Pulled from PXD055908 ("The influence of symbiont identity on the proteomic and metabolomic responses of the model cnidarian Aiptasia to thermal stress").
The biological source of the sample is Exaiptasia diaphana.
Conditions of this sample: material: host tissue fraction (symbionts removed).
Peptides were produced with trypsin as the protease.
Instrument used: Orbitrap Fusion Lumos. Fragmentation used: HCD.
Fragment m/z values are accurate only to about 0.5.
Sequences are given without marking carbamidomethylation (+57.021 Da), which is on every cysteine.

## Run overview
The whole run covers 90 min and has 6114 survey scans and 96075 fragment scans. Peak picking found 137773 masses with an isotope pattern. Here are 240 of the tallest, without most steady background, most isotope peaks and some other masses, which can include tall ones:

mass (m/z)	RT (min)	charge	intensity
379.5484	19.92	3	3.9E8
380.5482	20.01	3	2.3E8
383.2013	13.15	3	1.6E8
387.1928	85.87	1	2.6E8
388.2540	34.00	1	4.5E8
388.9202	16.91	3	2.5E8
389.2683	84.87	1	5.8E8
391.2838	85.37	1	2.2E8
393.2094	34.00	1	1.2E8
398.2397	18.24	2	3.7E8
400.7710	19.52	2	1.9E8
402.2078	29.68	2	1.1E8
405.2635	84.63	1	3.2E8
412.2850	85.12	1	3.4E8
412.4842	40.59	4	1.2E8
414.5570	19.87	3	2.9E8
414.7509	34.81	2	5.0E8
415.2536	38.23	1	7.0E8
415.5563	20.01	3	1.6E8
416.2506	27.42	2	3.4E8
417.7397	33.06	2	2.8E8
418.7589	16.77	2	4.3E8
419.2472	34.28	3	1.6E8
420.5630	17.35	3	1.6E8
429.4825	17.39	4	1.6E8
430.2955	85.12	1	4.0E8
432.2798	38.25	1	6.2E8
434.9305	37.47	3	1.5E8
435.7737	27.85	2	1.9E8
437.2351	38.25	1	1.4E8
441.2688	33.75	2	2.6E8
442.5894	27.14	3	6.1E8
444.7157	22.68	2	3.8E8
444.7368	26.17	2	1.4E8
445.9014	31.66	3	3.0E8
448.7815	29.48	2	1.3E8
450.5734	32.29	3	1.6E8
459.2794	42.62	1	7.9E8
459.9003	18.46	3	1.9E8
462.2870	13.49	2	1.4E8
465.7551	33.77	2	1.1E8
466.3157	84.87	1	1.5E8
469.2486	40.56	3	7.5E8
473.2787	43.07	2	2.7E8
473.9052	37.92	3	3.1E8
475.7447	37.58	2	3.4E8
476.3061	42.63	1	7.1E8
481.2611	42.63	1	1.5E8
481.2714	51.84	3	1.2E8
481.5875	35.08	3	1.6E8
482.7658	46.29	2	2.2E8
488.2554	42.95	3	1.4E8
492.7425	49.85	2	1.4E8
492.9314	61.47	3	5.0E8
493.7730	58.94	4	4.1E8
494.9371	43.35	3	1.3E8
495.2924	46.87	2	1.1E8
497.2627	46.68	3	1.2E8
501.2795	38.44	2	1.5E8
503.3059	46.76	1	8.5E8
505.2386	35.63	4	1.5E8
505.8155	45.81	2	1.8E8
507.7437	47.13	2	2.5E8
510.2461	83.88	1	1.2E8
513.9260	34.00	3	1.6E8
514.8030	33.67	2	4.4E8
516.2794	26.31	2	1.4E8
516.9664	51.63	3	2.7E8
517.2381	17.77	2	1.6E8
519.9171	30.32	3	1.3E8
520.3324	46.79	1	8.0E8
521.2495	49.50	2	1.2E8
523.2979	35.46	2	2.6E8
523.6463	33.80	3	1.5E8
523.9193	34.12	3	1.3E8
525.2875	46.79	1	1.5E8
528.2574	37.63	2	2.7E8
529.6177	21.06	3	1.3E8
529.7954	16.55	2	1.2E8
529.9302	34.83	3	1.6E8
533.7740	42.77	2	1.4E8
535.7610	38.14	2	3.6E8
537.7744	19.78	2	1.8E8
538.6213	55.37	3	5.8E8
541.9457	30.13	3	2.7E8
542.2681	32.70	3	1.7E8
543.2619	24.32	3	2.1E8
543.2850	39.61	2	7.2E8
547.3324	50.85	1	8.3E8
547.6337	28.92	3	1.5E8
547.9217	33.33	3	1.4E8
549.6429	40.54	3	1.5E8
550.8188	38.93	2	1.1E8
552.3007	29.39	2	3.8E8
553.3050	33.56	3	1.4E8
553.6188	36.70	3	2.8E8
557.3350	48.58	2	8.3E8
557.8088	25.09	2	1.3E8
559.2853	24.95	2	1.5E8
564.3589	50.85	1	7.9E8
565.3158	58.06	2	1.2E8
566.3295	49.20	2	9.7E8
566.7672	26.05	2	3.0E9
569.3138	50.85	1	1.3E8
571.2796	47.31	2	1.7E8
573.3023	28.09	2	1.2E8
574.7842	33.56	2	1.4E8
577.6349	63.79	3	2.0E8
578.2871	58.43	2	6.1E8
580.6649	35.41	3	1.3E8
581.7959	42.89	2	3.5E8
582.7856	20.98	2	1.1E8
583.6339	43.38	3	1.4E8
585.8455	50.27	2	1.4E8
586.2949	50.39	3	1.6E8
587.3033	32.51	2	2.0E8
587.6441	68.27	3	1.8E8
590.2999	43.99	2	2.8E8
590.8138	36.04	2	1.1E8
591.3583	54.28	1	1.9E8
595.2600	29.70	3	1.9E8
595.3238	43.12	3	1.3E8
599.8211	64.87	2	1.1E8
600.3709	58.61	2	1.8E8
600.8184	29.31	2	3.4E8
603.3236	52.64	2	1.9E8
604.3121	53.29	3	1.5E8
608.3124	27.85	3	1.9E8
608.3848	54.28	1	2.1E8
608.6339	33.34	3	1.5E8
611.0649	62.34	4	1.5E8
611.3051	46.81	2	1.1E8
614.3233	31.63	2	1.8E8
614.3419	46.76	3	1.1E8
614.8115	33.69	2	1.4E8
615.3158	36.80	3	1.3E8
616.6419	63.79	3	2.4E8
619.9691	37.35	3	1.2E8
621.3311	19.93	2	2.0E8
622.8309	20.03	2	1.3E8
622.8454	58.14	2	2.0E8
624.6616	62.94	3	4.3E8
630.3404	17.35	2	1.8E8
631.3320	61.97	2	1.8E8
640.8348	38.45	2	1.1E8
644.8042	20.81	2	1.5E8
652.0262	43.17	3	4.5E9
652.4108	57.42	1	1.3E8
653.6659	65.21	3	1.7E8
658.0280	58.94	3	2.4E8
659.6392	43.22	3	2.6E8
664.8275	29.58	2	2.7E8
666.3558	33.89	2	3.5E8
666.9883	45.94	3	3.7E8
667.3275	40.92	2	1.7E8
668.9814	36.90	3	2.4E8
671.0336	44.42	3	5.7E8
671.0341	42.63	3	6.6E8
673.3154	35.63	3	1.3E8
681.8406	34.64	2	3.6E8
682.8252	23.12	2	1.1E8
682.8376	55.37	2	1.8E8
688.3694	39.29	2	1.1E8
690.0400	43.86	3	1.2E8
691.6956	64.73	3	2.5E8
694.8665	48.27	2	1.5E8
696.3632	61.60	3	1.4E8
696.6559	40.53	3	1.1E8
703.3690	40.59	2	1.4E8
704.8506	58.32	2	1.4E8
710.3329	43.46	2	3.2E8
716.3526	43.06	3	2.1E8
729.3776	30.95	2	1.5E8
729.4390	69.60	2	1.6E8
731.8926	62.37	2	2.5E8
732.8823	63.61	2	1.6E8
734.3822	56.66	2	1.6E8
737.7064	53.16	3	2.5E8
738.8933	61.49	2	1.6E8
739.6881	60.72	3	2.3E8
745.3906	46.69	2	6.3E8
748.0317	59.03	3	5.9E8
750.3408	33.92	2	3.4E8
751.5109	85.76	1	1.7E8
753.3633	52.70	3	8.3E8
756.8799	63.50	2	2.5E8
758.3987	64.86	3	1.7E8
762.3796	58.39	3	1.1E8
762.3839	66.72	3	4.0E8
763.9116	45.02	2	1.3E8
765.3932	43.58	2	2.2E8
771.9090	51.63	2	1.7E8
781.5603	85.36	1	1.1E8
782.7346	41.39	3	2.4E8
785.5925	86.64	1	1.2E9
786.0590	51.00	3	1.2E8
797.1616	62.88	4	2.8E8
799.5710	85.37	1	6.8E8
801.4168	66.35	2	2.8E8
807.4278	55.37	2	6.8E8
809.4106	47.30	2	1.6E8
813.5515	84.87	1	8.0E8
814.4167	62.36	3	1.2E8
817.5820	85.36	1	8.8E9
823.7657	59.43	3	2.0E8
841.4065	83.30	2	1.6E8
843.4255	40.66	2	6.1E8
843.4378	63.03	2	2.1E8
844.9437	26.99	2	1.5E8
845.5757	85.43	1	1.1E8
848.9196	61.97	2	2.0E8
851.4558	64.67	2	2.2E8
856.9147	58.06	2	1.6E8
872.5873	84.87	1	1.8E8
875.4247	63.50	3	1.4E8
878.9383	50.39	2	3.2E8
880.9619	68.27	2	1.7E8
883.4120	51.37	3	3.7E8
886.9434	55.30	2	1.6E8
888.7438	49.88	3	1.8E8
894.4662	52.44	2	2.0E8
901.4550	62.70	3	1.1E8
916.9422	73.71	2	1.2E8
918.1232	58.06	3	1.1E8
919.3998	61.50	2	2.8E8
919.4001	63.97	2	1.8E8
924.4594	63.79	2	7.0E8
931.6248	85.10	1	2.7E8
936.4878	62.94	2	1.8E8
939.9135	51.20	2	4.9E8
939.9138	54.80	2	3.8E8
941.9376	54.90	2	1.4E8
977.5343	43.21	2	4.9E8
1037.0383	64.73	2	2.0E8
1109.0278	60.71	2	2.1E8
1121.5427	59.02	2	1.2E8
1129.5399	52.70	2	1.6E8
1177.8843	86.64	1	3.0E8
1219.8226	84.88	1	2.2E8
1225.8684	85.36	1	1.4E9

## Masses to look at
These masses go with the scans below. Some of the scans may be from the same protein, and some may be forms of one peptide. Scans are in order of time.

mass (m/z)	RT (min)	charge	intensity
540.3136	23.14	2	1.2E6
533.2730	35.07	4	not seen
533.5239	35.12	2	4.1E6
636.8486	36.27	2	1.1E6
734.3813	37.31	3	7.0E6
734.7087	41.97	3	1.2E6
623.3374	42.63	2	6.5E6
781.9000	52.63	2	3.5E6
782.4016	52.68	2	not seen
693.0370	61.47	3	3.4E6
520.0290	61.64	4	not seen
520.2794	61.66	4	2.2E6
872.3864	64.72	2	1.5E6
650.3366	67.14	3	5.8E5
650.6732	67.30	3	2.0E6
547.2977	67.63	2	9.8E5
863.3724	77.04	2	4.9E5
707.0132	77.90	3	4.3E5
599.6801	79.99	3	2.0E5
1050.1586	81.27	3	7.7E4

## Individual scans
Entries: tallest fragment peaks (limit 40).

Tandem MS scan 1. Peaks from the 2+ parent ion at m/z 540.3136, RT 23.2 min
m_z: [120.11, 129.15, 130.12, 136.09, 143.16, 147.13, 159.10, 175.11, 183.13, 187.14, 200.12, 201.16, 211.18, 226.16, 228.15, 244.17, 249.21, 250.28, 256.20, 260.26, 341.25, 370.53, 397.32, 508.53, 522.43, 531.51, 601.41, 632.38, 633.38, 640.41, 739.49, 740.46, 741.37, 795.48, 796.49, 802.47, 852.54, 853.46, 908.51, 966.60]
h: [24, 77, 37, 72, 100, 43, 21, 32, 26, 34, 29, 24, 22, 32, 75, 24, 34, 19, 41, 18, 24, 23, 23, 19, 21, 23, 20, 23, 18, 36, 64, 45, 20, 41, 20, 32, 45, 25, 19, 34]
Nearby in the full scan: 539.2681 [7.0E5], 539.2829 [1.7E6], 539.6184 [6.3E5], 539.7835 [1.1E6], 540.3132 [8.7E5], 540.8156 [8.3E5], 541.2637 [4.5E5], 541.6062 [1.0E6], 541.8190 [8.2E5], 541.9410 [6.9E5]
Proposed peptide: INIVNEHLK
Certainty: 99%
What each peak is:
ion	m/z
y(1)-H2O	129.15
y(1)	147.13
a(2)	200.12
b(2)-NH3	211.18
b(2)	228.15
y(2)	260.26
b(3)	341.25
y(6)++	370.53
y(3)	397.32
p-H2O++	531.51
y(5)	640.41
y(6)	739.49
b(7)-H2O	802.47
y(7)	852.54
y(7) iso1	853.46
y(8)	966.60

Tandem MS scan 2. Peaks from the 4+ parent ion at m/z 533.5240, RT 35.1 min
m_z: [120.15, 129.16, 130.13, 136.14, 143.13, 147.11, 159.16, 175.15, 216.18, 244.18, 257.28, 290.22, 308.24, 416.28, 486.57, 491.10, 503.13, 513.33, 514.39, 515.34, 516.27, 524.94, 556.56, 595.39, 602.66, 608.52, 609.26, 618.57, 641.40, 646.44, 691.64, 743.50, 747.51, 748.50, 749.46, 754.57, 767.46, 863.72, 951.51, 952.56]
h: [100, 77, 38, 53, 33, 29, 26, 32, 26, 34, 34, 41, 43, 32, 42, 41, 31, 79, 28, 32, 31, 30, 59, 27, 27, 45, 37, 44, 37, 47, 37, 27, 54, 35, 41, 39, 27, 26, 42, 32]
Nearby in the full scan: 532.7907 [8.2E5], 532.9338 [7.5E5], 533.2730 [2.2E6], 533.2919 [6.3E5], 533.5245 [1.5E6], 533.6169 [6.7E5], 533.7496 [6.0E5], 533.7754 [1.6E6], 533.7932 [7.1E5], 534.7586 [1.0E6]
Proposed peptide: GIHPDDNFDDHIIKPIQR via the M+1 peak
Certainty: 99%
What each peak is:
ion	m/z
Imm-F	120.15
a(2)	143.13
y(1)	175.15
y(4)++	257.28
b(3)-H2O	290.22
b(3)	308.24
y(3)	416.28
y(4)	513.33
y(4) iso1	514.39
y(15)-H2O+++ or y(15)-NH3+++	602.66
y(15)+++	608.52
y(5)	641.40
y(11)++	691.64
b(7)	749.46
y(6)	754.57
y(14)++	863.72

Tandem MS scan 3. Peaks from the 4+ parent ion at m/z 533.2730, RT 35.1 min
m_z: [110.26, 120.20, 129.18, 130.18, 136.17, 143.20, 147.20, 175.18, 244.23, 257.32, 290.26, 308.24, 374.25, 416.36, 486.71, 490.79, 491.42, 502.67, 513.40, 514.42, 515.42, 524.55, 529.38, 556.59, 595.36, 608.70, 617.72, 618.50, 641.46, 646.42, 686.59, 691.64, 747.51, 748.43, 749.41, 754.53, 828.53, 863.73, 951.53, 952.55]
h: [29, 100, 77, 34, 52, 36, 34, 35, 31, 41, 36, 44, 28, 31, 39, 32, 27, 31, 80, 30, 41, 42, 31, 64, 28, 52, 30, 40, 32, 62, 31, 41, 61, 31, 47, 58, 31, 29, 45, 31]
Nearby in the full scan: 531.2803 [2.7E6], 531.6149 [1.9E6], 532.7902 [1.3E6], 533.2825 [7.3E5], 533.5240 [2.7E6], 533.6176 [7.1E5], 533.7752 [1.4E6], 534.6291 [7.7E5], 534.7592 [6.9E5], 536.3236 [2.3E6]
Proposed peptide: GIHPDDNFDDHIIKPIQR
Certainty: 99%
What each peak is:
ion	m/z
Imm-H	110.26
Imm-F	120.20
a(2)	143.20
y(1)	175.18
b(3)-H2O	290.26
b(3)	308.24
y(9)+++	374.25
y(3)	416.36
b(13)-H2O+++	491.42
y(4)	513.40
y(4) iso1	514.42
y(15)+++	608.70
y(10)++	617.72
y(5)	641.46
y(11)++	691.64
b(7)	749.41
y(6)	754.53
y(14)++	863.73

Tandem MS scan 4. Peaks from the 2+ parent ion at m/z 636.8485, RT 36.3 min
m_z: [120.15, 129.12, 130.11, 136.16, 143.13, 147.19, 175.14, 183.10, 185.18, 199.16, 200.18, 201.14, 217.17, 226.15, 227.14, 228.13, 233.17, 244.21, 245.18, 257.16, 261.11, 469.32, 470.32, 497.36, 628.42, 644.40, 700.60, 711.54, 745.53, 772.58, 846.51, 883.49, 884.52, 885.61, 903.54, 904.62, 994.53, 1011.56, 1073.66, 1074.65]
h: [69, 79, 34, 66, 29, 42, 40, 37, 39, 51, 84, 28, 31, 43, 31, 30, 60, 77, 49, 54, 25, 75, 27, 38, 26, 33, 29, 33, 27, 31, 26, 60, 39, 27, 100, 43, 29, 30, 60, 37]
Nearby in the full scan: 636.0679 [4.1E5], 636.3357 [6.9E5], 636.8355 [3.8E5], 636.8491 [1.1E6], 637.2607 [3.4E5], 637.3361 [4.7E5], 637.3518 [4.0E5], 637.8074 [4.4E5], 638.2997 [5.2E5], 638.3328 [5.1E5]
Proposed peptide: AQGIGTTGADLIR
Certainty: 99%
What each peak is:
ion	m/z
y(1)	175.14
b(2)-NH3	183.10
b(2)	200.18
b(3)	257.16
y(6)	644.40
y(7)	745.53
y(8)	846.51
y(9)	903.54
y(9) iso1	904.62
y(11)	1073.66
y(11) iso1	1074.65

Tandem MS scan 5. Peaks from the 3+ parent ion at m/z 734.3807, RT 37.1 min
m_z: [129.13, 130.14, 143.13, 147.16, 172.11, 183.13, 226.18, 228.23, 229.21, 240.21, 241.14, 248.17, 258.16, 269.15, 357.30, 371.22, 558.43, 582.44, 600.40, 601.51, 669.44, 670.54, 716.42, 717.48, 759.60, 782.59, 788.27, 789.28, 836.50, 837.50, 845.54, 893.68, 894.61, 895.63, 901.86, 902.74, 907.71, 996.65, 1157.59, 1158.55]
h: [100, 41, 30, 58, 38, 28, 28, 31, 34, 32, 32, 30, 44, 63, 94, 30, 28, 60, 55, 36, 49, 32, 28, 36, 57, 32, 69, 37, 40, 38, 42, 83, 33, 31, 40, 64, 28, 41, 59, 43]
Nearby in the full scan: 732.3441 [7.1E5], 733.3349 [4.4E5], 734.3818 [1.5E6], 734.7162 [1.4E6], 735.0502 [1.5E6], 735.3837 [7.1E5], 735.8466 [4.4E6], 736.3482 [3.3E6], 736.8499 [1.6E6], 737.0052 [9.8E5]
Proposed peptide: GNGGINNGPATDHTLLSPQPIK
Certainty: 99%
What each peak is:
ion	m/z
y(1)-H2O	129.13
y(1)	147.16
b(2)	172.11
b(3)	229.21
b(4)-NH3	269.15
y(3)	357.30
a(5)	371.22
y(5)	582.44
y(6)	669.44
y(14)++	759.60
y(7)	782.59
y(15)++	788.27
y(8)	895.63
y(17)++	901.86
y(9)	996.65

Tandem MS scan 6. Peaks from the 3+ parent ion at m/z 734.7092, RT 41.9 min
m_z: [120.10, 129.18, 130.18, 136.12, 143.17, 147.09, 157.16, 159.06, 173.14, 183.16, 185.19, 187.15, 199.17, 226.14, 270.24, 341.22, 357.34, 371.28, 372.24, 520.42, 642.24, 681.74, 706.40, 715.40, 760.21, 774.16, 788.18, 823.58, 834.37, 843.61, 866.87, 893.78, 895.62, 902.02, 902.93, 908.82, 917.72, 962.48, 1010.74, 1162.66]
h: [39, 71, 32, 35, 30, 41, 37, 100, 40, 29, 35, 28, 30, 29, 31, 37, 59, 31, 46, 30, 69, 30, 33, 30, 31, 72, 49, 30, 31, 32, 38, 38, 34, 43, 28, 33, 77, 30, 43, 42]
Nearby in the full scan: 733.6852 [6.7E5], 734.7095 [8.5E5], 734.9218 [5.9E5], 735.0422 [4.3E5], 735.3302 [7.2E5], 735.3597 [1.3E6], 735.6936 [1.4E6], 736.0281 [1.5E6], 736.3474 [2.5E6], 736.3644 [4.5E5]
Against scan 5, the neutral mass is about 0.99 Da heavier. Shared peaks include scan 5's y(1), y(3), y(8), y(15)++ and y(17)++.
Proposed peptide: GN[+0.9840]GGINNGPATDHTLLSPQPIK
Certainty: 85%
Alternatives: another sequence or form - 15%
What each peak is:
ion	m/z
y(1)-H2O	129.18
y(1)	147.09
b(2)	173.14
y(3)	357.34
y(15)++	788.18
y(8)	895.62
y(17)++	902.02

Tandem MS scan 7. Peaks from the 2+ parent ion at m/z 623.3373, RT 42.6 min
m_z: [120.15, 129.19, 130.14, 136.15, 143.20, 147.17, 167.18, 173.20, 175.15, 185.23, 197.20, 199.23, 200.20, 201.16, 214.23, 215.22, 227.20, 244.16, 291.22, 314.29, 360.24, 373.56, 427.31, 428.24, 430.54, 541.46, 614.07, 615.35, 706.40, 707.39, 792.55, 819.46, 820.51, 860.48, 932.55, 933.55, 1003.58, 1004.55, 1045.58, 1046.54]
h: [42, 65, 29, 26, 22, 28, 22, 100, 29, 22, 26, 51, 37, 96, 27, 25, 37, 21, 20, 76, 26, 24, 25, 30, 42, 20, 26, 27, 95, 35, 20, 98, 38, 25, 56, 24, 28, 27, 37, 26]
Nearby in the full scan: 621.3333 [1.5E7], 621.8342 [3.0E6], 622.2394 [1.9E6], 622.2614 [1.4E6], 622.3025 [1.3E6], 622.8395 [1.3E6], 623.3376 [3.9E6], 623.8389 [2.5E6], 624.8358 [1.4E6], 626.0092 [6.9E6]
Proposed peptide: SILLLGNDESGK
Certainty: 99%
What each peak is:
ion	m/z
y(1)-H2O	129.19
y(1)	147.17
a(2)	173.20
b(2)	201.16
y(3)	291.22
b(3)	314.29
b(4)	427.31
y(7)	706.40
y(7) iso1	707.39
y(8)	819.46
y(8) iso1	820.51
y(9)	932.55
y(9) iso1	933.55
y(10)	1045.58
y(10) iso1	1046.54

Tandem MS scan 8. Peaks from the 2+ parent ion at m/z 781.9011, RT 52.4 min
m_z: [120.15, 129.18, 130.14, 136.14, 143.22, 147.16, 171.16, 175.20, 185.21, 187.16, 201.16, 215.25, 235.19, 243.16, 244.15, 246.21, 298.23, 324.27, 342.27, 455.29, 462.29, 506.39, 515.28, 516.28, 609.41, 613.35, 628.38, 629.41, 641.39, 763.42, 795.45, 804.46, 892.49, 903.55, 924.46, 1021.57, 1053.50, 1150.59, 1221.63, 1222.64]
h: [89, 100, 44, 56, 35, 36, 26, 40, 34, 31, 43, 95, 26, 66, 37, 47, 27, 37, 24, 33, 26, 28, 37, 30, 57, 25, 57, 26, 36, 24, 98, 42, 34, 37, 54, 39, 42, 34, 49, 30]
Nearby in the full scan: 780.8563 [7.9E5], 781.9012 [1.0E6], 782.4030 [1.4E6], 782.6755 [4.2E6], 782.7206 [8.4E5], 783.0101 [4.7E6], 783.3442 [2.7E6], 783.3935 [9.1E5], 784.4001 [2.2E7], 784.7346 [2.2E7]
Proposed peptide: EIVAEEEQEFLVK
Certainty: 99%
What each peak is:
ion	m/z
Imm-F	120.15
y(1)-H2O	129.18
y(1)	147.16
a(2)	215.25
b(2)	243.16
y(2)	246.21
b(3)-H2O	324.27
b(3)	342.27
y(4)	506.39
y(6)	763.42
y(7)	892.49
y(8)	1021.57
y(9)	1150.59
y(10)	1221.63
y(10) iso1	1222.64

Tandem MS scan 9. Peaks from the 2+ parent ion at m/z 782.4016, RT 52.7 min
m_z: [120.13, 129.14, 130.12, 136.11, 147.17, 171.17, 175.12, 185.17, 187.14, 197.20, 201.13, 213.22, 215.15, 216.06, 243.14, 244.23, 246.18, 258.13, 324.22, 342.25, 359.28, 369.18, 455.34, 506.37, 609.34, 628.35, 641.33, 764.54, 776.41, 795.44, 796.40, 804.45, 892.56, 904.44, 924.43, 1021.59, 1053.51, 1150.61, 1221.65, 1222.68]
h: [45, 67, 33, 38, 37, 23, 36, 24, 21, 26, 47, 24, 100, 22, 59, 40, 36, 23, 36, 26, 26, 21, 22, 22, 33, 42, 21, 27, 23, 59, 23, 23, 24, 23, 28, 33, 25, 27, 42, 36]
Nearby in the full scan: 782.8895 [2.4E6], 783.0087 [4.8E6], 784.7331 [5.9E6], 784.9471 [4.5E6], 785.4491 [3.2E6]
Proposed peptide: EIVAEEEQEFLVK via the M+1 peak
Certainty: 99%
What each peak is:
ion	m/z
Imm-F	120.13
y(1)-H2O	129.14
y(1)	147.17
a(2)	215.15
b(2)	243.14
y(2)	246.18
b(3)-H2O	324.22
b(3)	342.25
y(3)	359.28
y(4)	506.37
y(7)	892.56
y(8)	1021.59
y(9)	1150.61
y(10)	1221.65
y(10) iso1	1222.68

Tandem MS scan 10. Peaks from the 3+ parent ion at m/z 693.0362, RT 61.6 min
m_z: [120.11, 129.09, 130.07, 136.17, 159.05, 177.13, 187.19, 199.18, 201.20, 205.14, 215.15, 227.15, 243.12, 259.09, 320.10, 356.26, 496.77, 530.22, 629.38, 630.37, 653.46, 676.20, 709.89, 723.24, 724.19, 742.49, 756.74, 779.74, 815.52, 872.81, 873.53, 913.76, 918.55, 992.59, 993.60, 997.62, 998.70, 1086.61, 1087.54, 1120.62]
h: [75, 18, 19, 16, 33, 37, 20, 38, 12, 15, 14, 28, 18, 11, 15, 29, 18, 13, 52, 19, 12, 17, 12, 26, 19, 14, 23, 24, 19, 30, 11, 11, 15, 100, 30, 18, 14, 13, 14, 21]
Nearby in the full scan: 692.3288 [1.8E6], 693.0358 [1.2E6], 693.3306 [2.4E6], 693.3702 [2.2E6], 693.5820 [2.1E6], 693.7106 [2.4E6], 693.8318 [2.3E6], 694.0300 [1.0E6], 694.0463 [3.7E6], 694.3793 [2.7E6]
Proposed peptide: DAFDALFDNAPEKLGVVKK
Certainty: 90%
What each peak is:
ion	m/z
Imm-F	120.11
y(1)-H2O	129.09
y(1)-NH3	130.07
a(2)	159.05
b(2)	187.19
y(3)-H2O	356.26
y(5)	530.22
y(13)++	723.24
y(14)++	779.74
y(16)++	872.81
y(9)	997.62
y(9) iso1	998.70

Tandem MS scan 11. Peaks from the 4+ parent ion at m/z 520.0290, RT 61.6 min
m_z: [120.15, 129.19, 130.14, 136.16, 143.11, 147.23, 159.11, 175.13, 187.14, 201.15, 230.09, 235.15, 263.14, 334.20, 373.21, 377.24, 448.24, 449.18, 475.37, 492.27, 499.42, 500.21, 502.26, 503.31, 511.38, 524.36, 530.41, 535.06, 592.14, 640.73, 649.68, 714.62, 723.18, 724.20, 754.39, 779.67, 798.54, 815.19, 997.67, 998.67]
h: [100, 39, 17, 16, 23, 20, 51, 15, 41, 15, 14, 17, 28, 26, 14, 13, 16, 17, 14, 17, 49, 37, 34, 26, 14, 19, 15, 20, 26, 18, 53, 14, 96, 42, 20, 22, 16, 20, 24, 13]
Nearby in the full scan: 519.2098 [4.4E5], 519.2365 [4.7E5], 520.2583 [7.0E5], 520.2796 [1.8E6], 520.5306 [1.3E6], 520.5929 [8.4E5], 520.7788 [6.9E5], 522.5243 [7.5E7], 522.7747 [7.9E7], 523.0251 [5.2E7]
The same neutral mass as scan 10, at another charge and at about the same time. Shared peaks include scan 10's b(2), y(5), y(9), y(13)++ and y(14)++.
Proposed peptide: DAFDALFDNAPEKLGVVKK
Certainty: 99%
What each peak is:
ion	m/z
Imm-F	120.15
y(1)-H2O	129.19
y(1)	147.23
a(2)	159.11
b(2)	187.14
b(3)	334.20
b(4)	449.18
a(5)	492.27
y(9)++	499.42
b(5)-H2O	502.26
y(5)	530.41
y(10)++	535.06
y(11)++	592.14
y(12)++	649.68
y(13)++	723.18
y(14)++	779.67
y(15)++	815.19
y(9)	997.67
y(9) iso1	998.67

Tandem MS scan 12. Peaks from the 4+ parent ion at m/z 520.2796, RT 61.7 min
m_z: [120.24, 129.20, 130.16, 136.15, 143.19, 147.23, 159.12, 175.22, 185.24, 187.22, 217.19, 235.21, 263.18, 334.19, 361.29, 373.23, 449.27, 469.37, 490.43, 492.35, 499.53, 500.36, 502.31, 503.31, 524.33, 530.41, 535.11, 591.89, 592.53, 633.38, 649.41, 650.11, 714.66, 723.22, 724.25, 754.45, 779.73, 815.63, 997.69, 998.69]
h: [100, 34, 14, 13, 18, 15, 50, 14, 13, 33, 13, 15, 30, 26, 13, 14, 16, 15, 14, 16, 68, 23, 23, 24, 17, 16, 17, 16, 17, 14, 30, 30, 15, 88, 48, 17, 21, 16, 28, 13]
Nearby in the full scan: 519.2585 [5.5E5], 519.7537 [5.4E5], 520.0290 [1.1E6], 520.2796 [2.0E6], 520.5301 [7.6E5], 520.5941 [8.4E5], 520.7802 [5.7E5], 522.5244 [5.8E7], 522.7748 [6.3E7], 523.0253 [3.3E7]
Proposed peptide: DAFDALFDNAPEKLGVVKK via the M+1 peak
Certainty: 99%
What each peak is:
ion	m/z
Imm-F	120.24
y(1)-H2O	129.20
y(1)	147.23
a(2)	159.12
b(2)	187.22
b(3)	334.19
b(4)	449.27
y(9)-H2O++	490.43
y(9)++	499.53
b(5)-H2O	502.31
y(5)	530.41
y(10)++	535.11
y(11)++	591.89
b(6)	633.38
y(12)++	649.41
y(13)++	723.22
y(14)++	779.73
y(9)	997.69
y(9) iso1	998.69

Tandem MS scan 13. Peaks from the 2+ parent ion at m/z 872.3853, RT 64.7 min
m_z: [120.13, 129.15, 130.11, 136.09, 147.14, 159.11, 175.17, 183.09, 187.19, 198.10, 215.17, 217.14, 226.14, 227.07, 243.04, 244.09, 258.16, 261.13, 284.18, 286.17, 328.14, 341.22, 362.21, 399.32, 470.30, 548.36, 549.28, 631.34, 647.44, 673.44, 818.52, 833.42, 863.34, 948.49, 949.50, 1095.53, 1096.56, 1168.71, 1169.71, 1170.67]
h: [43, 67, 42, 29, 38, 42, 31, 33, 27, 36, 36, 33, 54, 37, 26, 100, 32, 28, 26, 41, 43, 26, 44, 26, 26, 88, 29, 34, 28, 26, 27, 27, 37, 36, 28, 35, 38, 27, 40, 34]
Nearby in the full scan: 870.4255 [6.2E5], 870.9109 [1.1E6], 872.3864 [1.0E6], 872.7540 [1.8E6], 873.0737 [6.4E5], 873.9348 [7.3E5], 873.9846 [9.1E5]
Proposed peptide: QDTSDTFDWVWNTK via the M+1 peak
Certainty: 98%
What each peak is:
ion	m/z
Imm-F	120.13
y(1)-H2O	129.15
y(1)	147.14
Imm-W	159.11
b(2)-H2O	226.14
b(2)	244.09
b(3)-NH3	328.14
y(3)	362.21
y(4)	548.36
y(4) iso1	549.28
b(6)-NH3	631.34
y(5)	647.44
y(6)	833.42
y(7)	948.49
y(7) iso1	949.50
y(8)	1095.53
b(9)	1096.56

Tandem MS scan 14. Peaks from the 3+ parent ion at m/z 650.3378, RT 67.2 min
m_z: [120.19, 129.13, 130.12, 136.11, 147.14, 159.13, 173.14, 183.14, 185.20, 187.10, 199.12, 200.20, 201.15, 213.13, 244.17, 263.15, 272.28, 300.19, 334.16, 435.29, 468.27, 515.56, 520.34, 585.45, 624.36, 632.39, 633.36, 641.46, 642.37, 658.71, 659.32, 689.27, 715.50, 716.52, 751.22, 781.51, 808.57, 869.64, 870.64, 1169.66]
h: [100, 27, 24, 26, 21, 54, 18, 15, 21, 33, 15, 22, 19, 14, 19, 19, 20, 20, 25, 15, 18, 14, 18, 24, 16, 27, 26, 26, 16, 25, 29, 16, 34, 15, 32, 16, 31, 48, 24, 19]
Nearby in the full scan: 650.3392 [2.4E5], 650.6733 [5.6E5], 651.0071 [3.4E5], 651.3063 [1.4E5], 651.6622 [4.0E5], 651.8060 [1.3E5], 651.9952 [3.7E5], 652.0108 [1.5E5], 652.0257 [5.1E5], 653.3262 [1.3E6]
Relative to scan 10, the neutral mass is about 128.10 Da lighter. Recurring here: that scan's b(2). Shifted by that mass, divided by the ion's charge: that scan's y(9) to 869.64 (y(8) here), y(13)++ to 659.32 (y(12)++ here), y(14)++ to 715.50 (y(13)++ here), y(16)++ to 808.57 (y(15)++ here).
Proposed peptide: DAFDALFDNAPEKLGVVK
Certainty: 99%
What each peak is:
ion	m/z
Imm-F	120.19
y(1)-H2O	129.13
y(1)	147.14
a(2)	159.13
y(3)++	173.14
b(2)	187.10
b(3)	334.16
y(8)++	435.29
b(5)	520.34
y(11)++	585.45
y(12)++	659.32
y(13)++	715.50
y(14)++	751.22
y(15)++	808.57
y(8)	869.64
y(8) iso1	870.64
y(11)	1169.66

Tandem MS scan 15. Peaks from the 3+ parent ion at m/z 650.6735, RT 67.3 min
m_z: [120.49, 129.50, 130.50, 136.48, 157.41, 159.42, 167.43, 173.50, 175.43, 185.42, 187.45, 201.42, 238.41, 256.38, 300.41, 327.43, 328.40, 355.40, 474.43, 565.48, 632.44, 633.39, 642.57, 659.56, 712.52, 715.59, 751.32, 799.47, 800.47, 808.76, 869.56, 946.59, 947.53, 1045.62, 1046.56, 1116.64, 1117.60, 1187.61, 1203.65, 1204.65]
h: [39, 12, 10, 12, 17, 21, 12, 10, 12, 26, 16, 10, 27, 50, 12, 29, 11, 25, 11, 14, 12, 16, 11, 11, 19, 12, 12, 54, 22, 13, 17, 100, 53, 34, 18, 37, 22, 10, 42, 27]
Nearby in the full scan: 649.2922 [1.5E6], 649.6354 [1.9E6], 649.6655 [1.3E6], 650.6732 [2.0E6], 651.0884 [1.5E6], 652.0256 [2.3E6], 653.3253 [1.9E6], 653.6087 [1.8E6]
Proposed peptide: DAFDALFDNAPEKLGVVK via the M+1 peak
Certainty: 80%
Alternatives: another sequence or form - 20%
What each peak is:
ion	m/z
Imm-F	120.49
y(3)++	173.50
y(3)-H2O	327.43
b(6)	633.39
y(13)++	715.59
y(14)++	751.32
y(15)-H2O++	799.47
y(15)++	808.76
y(8)	869.56

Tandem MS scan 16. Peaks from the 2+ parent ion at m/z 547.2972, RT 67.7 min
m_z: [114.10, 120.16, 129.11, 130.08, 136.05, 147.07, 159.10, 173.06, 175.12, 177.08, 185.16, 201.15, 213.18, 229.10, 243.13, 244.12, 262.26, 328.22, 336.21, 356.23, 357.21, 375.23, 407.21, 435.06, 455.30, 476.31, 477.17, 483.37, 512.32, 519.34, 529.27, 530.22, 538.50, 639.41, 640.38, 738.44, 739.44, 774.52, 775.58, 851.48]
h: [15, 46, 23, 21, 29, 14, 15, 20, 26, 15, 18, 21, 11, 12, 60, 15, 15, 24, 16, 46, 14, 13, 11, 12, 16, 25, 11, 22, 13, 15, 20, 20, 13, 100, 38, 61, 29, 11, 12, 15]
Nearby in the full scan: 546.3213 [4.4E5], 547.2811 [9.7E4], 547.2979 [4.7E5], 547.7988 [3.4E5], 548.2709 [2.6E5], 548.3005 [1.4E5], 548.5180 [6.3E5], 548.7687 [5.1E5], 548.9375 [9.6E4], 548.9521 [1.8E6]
Proposed peptide: [+42.0106]-AELVYTLSR
Certainty: 99%
What each peak is:
ion	m/z
b(1)	114.10
Imm-Y	136.05
y(1)	175.12
b(2)	243.13
y(2)	262.26
a(3)	328.22
b(3)	356.23
y(3)	375.23
b(4)	455.30
y(4)	476.31
p-H2O++	538.50
y(5)	639.41
y(5) iso1	640.38
y(6)	738.44
y(6) iso1	739.44
y(7)	851.48

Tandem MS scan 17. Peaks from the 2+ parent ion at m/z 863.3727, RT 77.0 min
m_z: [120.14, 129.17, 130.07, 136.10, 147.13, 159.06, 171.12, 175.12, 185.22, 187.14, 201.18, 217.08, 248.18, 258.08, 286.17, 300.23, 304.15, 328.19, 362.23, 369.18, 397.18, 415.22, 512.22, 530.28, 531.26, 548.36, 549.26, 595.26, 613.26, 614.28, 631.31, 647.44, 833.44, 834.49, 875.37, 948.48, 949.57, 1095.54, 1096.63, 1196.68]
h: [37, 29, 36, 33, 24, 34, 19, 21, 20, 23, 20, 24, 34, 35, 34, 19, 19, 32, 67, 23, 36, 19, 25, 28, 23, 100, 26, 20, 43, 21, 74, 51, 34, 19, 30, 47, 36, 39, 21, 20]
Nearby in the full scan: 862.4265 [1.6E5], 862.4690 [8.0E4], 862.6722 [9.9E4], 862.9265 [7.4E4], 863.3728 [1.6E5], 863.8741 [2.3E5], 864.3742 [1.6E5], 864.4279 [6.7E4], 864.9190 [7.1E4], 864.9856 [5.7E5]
Proposed peptide: [-17.0265]-QDTSDTFDWVWNTK
Certainty: 99%
What each peak is:
ion	m/z
Imm-F	120.14
y(1)-H2O	129.17
y(1)-NH3	130.07
y(1)	147.13
Imm-W	159.06
y(2)	248.18
a(3)	300.23
b(3)	328.19
y(3)	362.23
b(4)-H2O	397.18
b(4)	415.22
b(5)-H2O	512.22
b(5) or y(4)-H2O	530.28
y(4)	548.36
y(4) iso1	549.26
b(6)-H2O	613.26
b(6)	631.31
y(5)	647.44
y(6)	833.44
y(6) iso1	834.49
b(8)-H2O	875.37
y(7)	948.48
y(7) iso1	949.57
y(8)	1095.54
y(8) iso1	1096.63
y(9)	1196.68

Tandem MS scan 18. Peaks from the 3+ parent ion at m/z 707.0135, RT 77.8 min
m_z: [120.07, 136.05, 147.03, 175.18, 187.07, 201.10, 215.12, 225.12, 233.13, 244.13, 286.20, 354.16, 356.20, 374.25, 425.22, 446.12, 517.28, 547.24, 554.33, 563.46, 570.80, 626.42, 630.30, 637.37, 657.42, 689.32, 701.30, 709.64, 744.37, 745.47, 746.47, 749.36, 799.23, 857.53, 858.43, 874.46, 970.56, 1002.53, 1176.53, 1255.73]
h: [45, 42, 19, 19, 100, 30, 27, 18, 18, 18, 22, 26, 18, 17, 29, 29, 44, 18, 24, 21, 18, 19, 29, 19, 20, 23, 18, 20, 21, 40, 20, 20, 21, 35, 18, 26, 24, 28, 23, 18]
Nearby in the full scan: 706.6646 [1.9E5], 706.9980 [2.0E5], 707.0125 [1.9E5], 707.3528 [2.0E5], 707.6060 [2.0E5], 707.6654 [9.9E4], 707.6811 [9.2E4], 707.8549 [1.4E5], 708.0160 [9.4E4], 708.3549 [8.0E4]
Proposed peptide: DVEEDLYDGLILSHLMEK
Certainty: 99%
What each peak is:
ion	m/z
Imm-Y	136.05
y(1)	147.03
a(2)	187.07
b(2)	215.12
y(10)++	570.80
y(5)	657.42
y(6)	744.37
y(7)	857.53
y(7) iso1	858.43
y(8)	970.56
y(17)++	1002.53
y(11)	1255.73

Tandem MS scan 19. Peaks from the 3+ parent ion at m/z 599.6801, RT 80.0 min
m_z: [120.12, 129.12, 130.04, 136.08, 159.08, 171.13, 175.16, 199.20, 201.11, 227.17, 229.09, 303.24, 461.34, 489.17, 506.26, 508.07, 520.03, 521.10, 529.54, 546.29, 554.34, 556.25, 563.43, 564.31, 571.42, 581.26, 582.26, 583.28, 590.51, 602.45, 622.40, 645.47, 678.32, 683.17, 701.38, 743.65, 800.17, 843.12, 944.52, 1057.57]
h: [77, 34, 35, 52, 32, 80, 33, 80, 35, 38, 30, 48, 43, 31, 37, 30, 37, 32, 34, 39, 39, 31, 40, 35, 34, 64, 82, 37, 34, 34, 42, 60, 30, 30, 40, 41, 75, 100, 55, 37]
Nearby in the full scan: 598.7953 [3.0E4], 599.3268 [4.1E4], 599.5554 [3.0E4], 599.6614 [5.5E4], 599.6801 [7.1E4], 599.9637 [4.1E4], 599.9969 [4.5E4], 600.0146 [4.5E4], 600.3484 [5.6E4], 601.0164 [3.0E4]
Proposed peptide: VVLLEWLNEVLADKR
Certainty: 99%
What each peak is:
ion	m/z
Imm-W	159.08
a(2)	171.13
y(1)	175.16
b(2)	199.20
y(2)	303.24
y(4)	489.17
y(9)++	529.54
b(5)	554.34
y(5)	602.45
y(10)++	622.40
y(11)-NH3++ or y(11)-H2O++	678.32
y(6)	701.38
y(12)++	743.65
y(13)++	800.17
y(8)	944.52
y(9)	1057.57

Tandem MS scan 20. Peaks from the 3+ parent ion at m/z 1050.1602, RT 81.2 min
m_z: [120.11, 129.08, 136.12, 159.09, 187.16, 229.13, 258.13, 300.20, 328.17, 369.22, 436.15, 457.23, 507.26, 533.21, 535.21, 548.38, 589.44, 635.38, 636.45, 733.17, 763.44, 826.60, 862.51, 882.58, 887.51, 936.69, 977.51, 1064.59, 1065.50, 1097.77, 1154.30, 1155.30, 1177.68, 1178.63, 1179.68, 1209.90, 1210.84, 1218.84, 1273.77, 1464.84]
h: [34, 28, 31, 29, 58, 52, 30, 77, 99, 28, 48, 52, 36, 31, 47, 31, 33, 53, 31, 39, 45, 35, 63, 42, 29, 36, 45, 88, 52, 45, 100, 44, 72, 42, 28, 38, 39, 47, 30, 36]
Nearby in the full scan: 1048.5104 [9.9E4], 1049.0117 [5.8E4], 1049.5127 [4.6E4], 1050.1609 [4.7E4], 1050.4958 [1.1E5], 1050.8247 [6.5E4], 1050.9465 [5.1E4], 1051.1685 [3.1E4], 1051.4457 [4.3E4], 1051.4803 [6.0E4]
Proposed peptide: [+42.0106]-ADVEQQENGEQDLWSSILSDVQSSASRK
Certainty: 99%
What each peak is:
ion	m/z
y(1)-H2O	129.08
Imm-W	159.09
b(2)	229.13
a(3)	300.20
b(3)	328.17
b(4)	457.23
y(5)	548.38
y(6)	635.38
y(14)++	733.17
y(7)	763.44
y(8)	862.51
y(16)++	882.58
y(9)	977.51
y(10)	1064.59
y(10) iso1	1065.50
y(21)++	1154.30
y(11)	1177.68
y(11) iso1	1178.63
y(22)++	1218.84
y(14)	1464.84

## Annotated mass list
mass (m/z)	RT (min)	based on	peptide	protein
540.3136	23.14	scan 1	INIVNEHLK	Dynein light intermediate chain (A0A913XXY4)
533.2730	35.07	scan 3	GIHPDDNFDDHIIKPIQR	Dynein light intermediate chain (A0A913XXY4)
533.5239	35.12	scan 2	GIHPDDNFDDHIIKPIQR via the M+1 peak	Dynein light intermediate chain (A0A913XXY4)
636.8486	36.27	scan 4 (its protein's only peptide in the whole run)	AQGIGTTGADLIR	Intraflagellar transport protein 81 homolog (A0A913WWI2) (rests on one peptide)
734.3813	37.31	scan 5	GNGGINNGPATDHTLLSPQPIK	Uncharacterized protein (A0A913XHJ1)
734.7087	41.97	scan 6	GN[+0.9840]GGINNGPATDHTLLSPQPIK	Uncharacterized protein (A0A913XHJ1)
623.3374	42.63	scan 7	SILLLGNDESGK	Dynein light intermediate chain (A0A913XXY4)
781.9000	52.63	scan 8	EIVAEEEQEFLVK	Dynein light intermediate chain (A0A913XXY4)
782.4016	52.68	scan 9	EIVAEEEQEFLVK via the M+1 peak	Dynein light intermediate chain (A0A913XXY4)
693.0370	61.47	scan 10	DAFDALFDNAPEKLGVVKK	Calponin-homology (CH) domain-containing protein (A0A913WQX3)
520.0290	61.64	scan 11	DAFDALFDNAPEKLGVVKK	Calponin-homology (CH) domain-containing protein (A0A913WQX3)
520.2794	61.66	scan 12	DAFDALFDNAPEKLGVVKK via the M+1 peak	Calponin-homology (CH) domain-containing protein (A0A913WQX3)
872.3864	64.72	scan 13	QDTSDTFDWVWNTK via the M+1 peak	Uncharacterized protein (A0A913XHJ1)
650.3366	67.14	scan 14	DAFDALFDNAPEKLGVVK	Calponin-homology (CH) domain-containing protein (A0A913WQX3)
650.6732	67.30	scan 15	DAFDALFDNAPEKLGVVK via the M+1 peak (uncertain)	Calponin-homology (CH) domain-containing protein (A0A913WQX3), if the peptide is right
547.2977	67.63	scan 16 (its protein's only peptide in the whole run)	[+42.0106]-AELVYTLSR	WD repeat, SAM and U-box domain-containing protein 1 (A0A913XPE2) (rests on one peptide)
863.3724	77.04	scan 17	[-17.0265]-QDTSDTFDWVWNTK	Uncharacterized protein (A0A913XHJ1)
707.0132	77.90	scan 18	DVEEDLYDGLILSHLMEK	Calponin-homology (CH) domain-containing protein (A0A913WQX3)
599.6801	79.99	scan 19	VVLLEWLNEVLADKR	Calponin-homology (CH) domain-containing protein (A0A913WQX3)
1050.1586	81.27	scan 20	[+42.0106]-ADVEQQENGEQDLWSSILSDVQSSASRK	Dynein light intermediate chain (A0A913XXY4)

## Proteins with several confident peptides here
- Scans 1, 2, 3, 7, 8, 9 and 20: 5 peptides of Dynein light intermediate chain (A0A913XXY4). These scans cover residues 2-29, 35-46, 298-324 and 331-343 of its 470 residues.
- Scans 5, 6, 13 and 17: 2 peptides of Uncharacterized protein (A0A913XHJ1). These scans cover residues 34-69 of its 125 residues.
- Scans 10, 11, 12, 14, 18 and 19: 4 peptides of Calponin-homology (CH) domain-containing protein (A0A913WQX3). These scans cover residues 101-115, 120-137 and 252-270 of its 375 residues. Scan 15 may belong here too.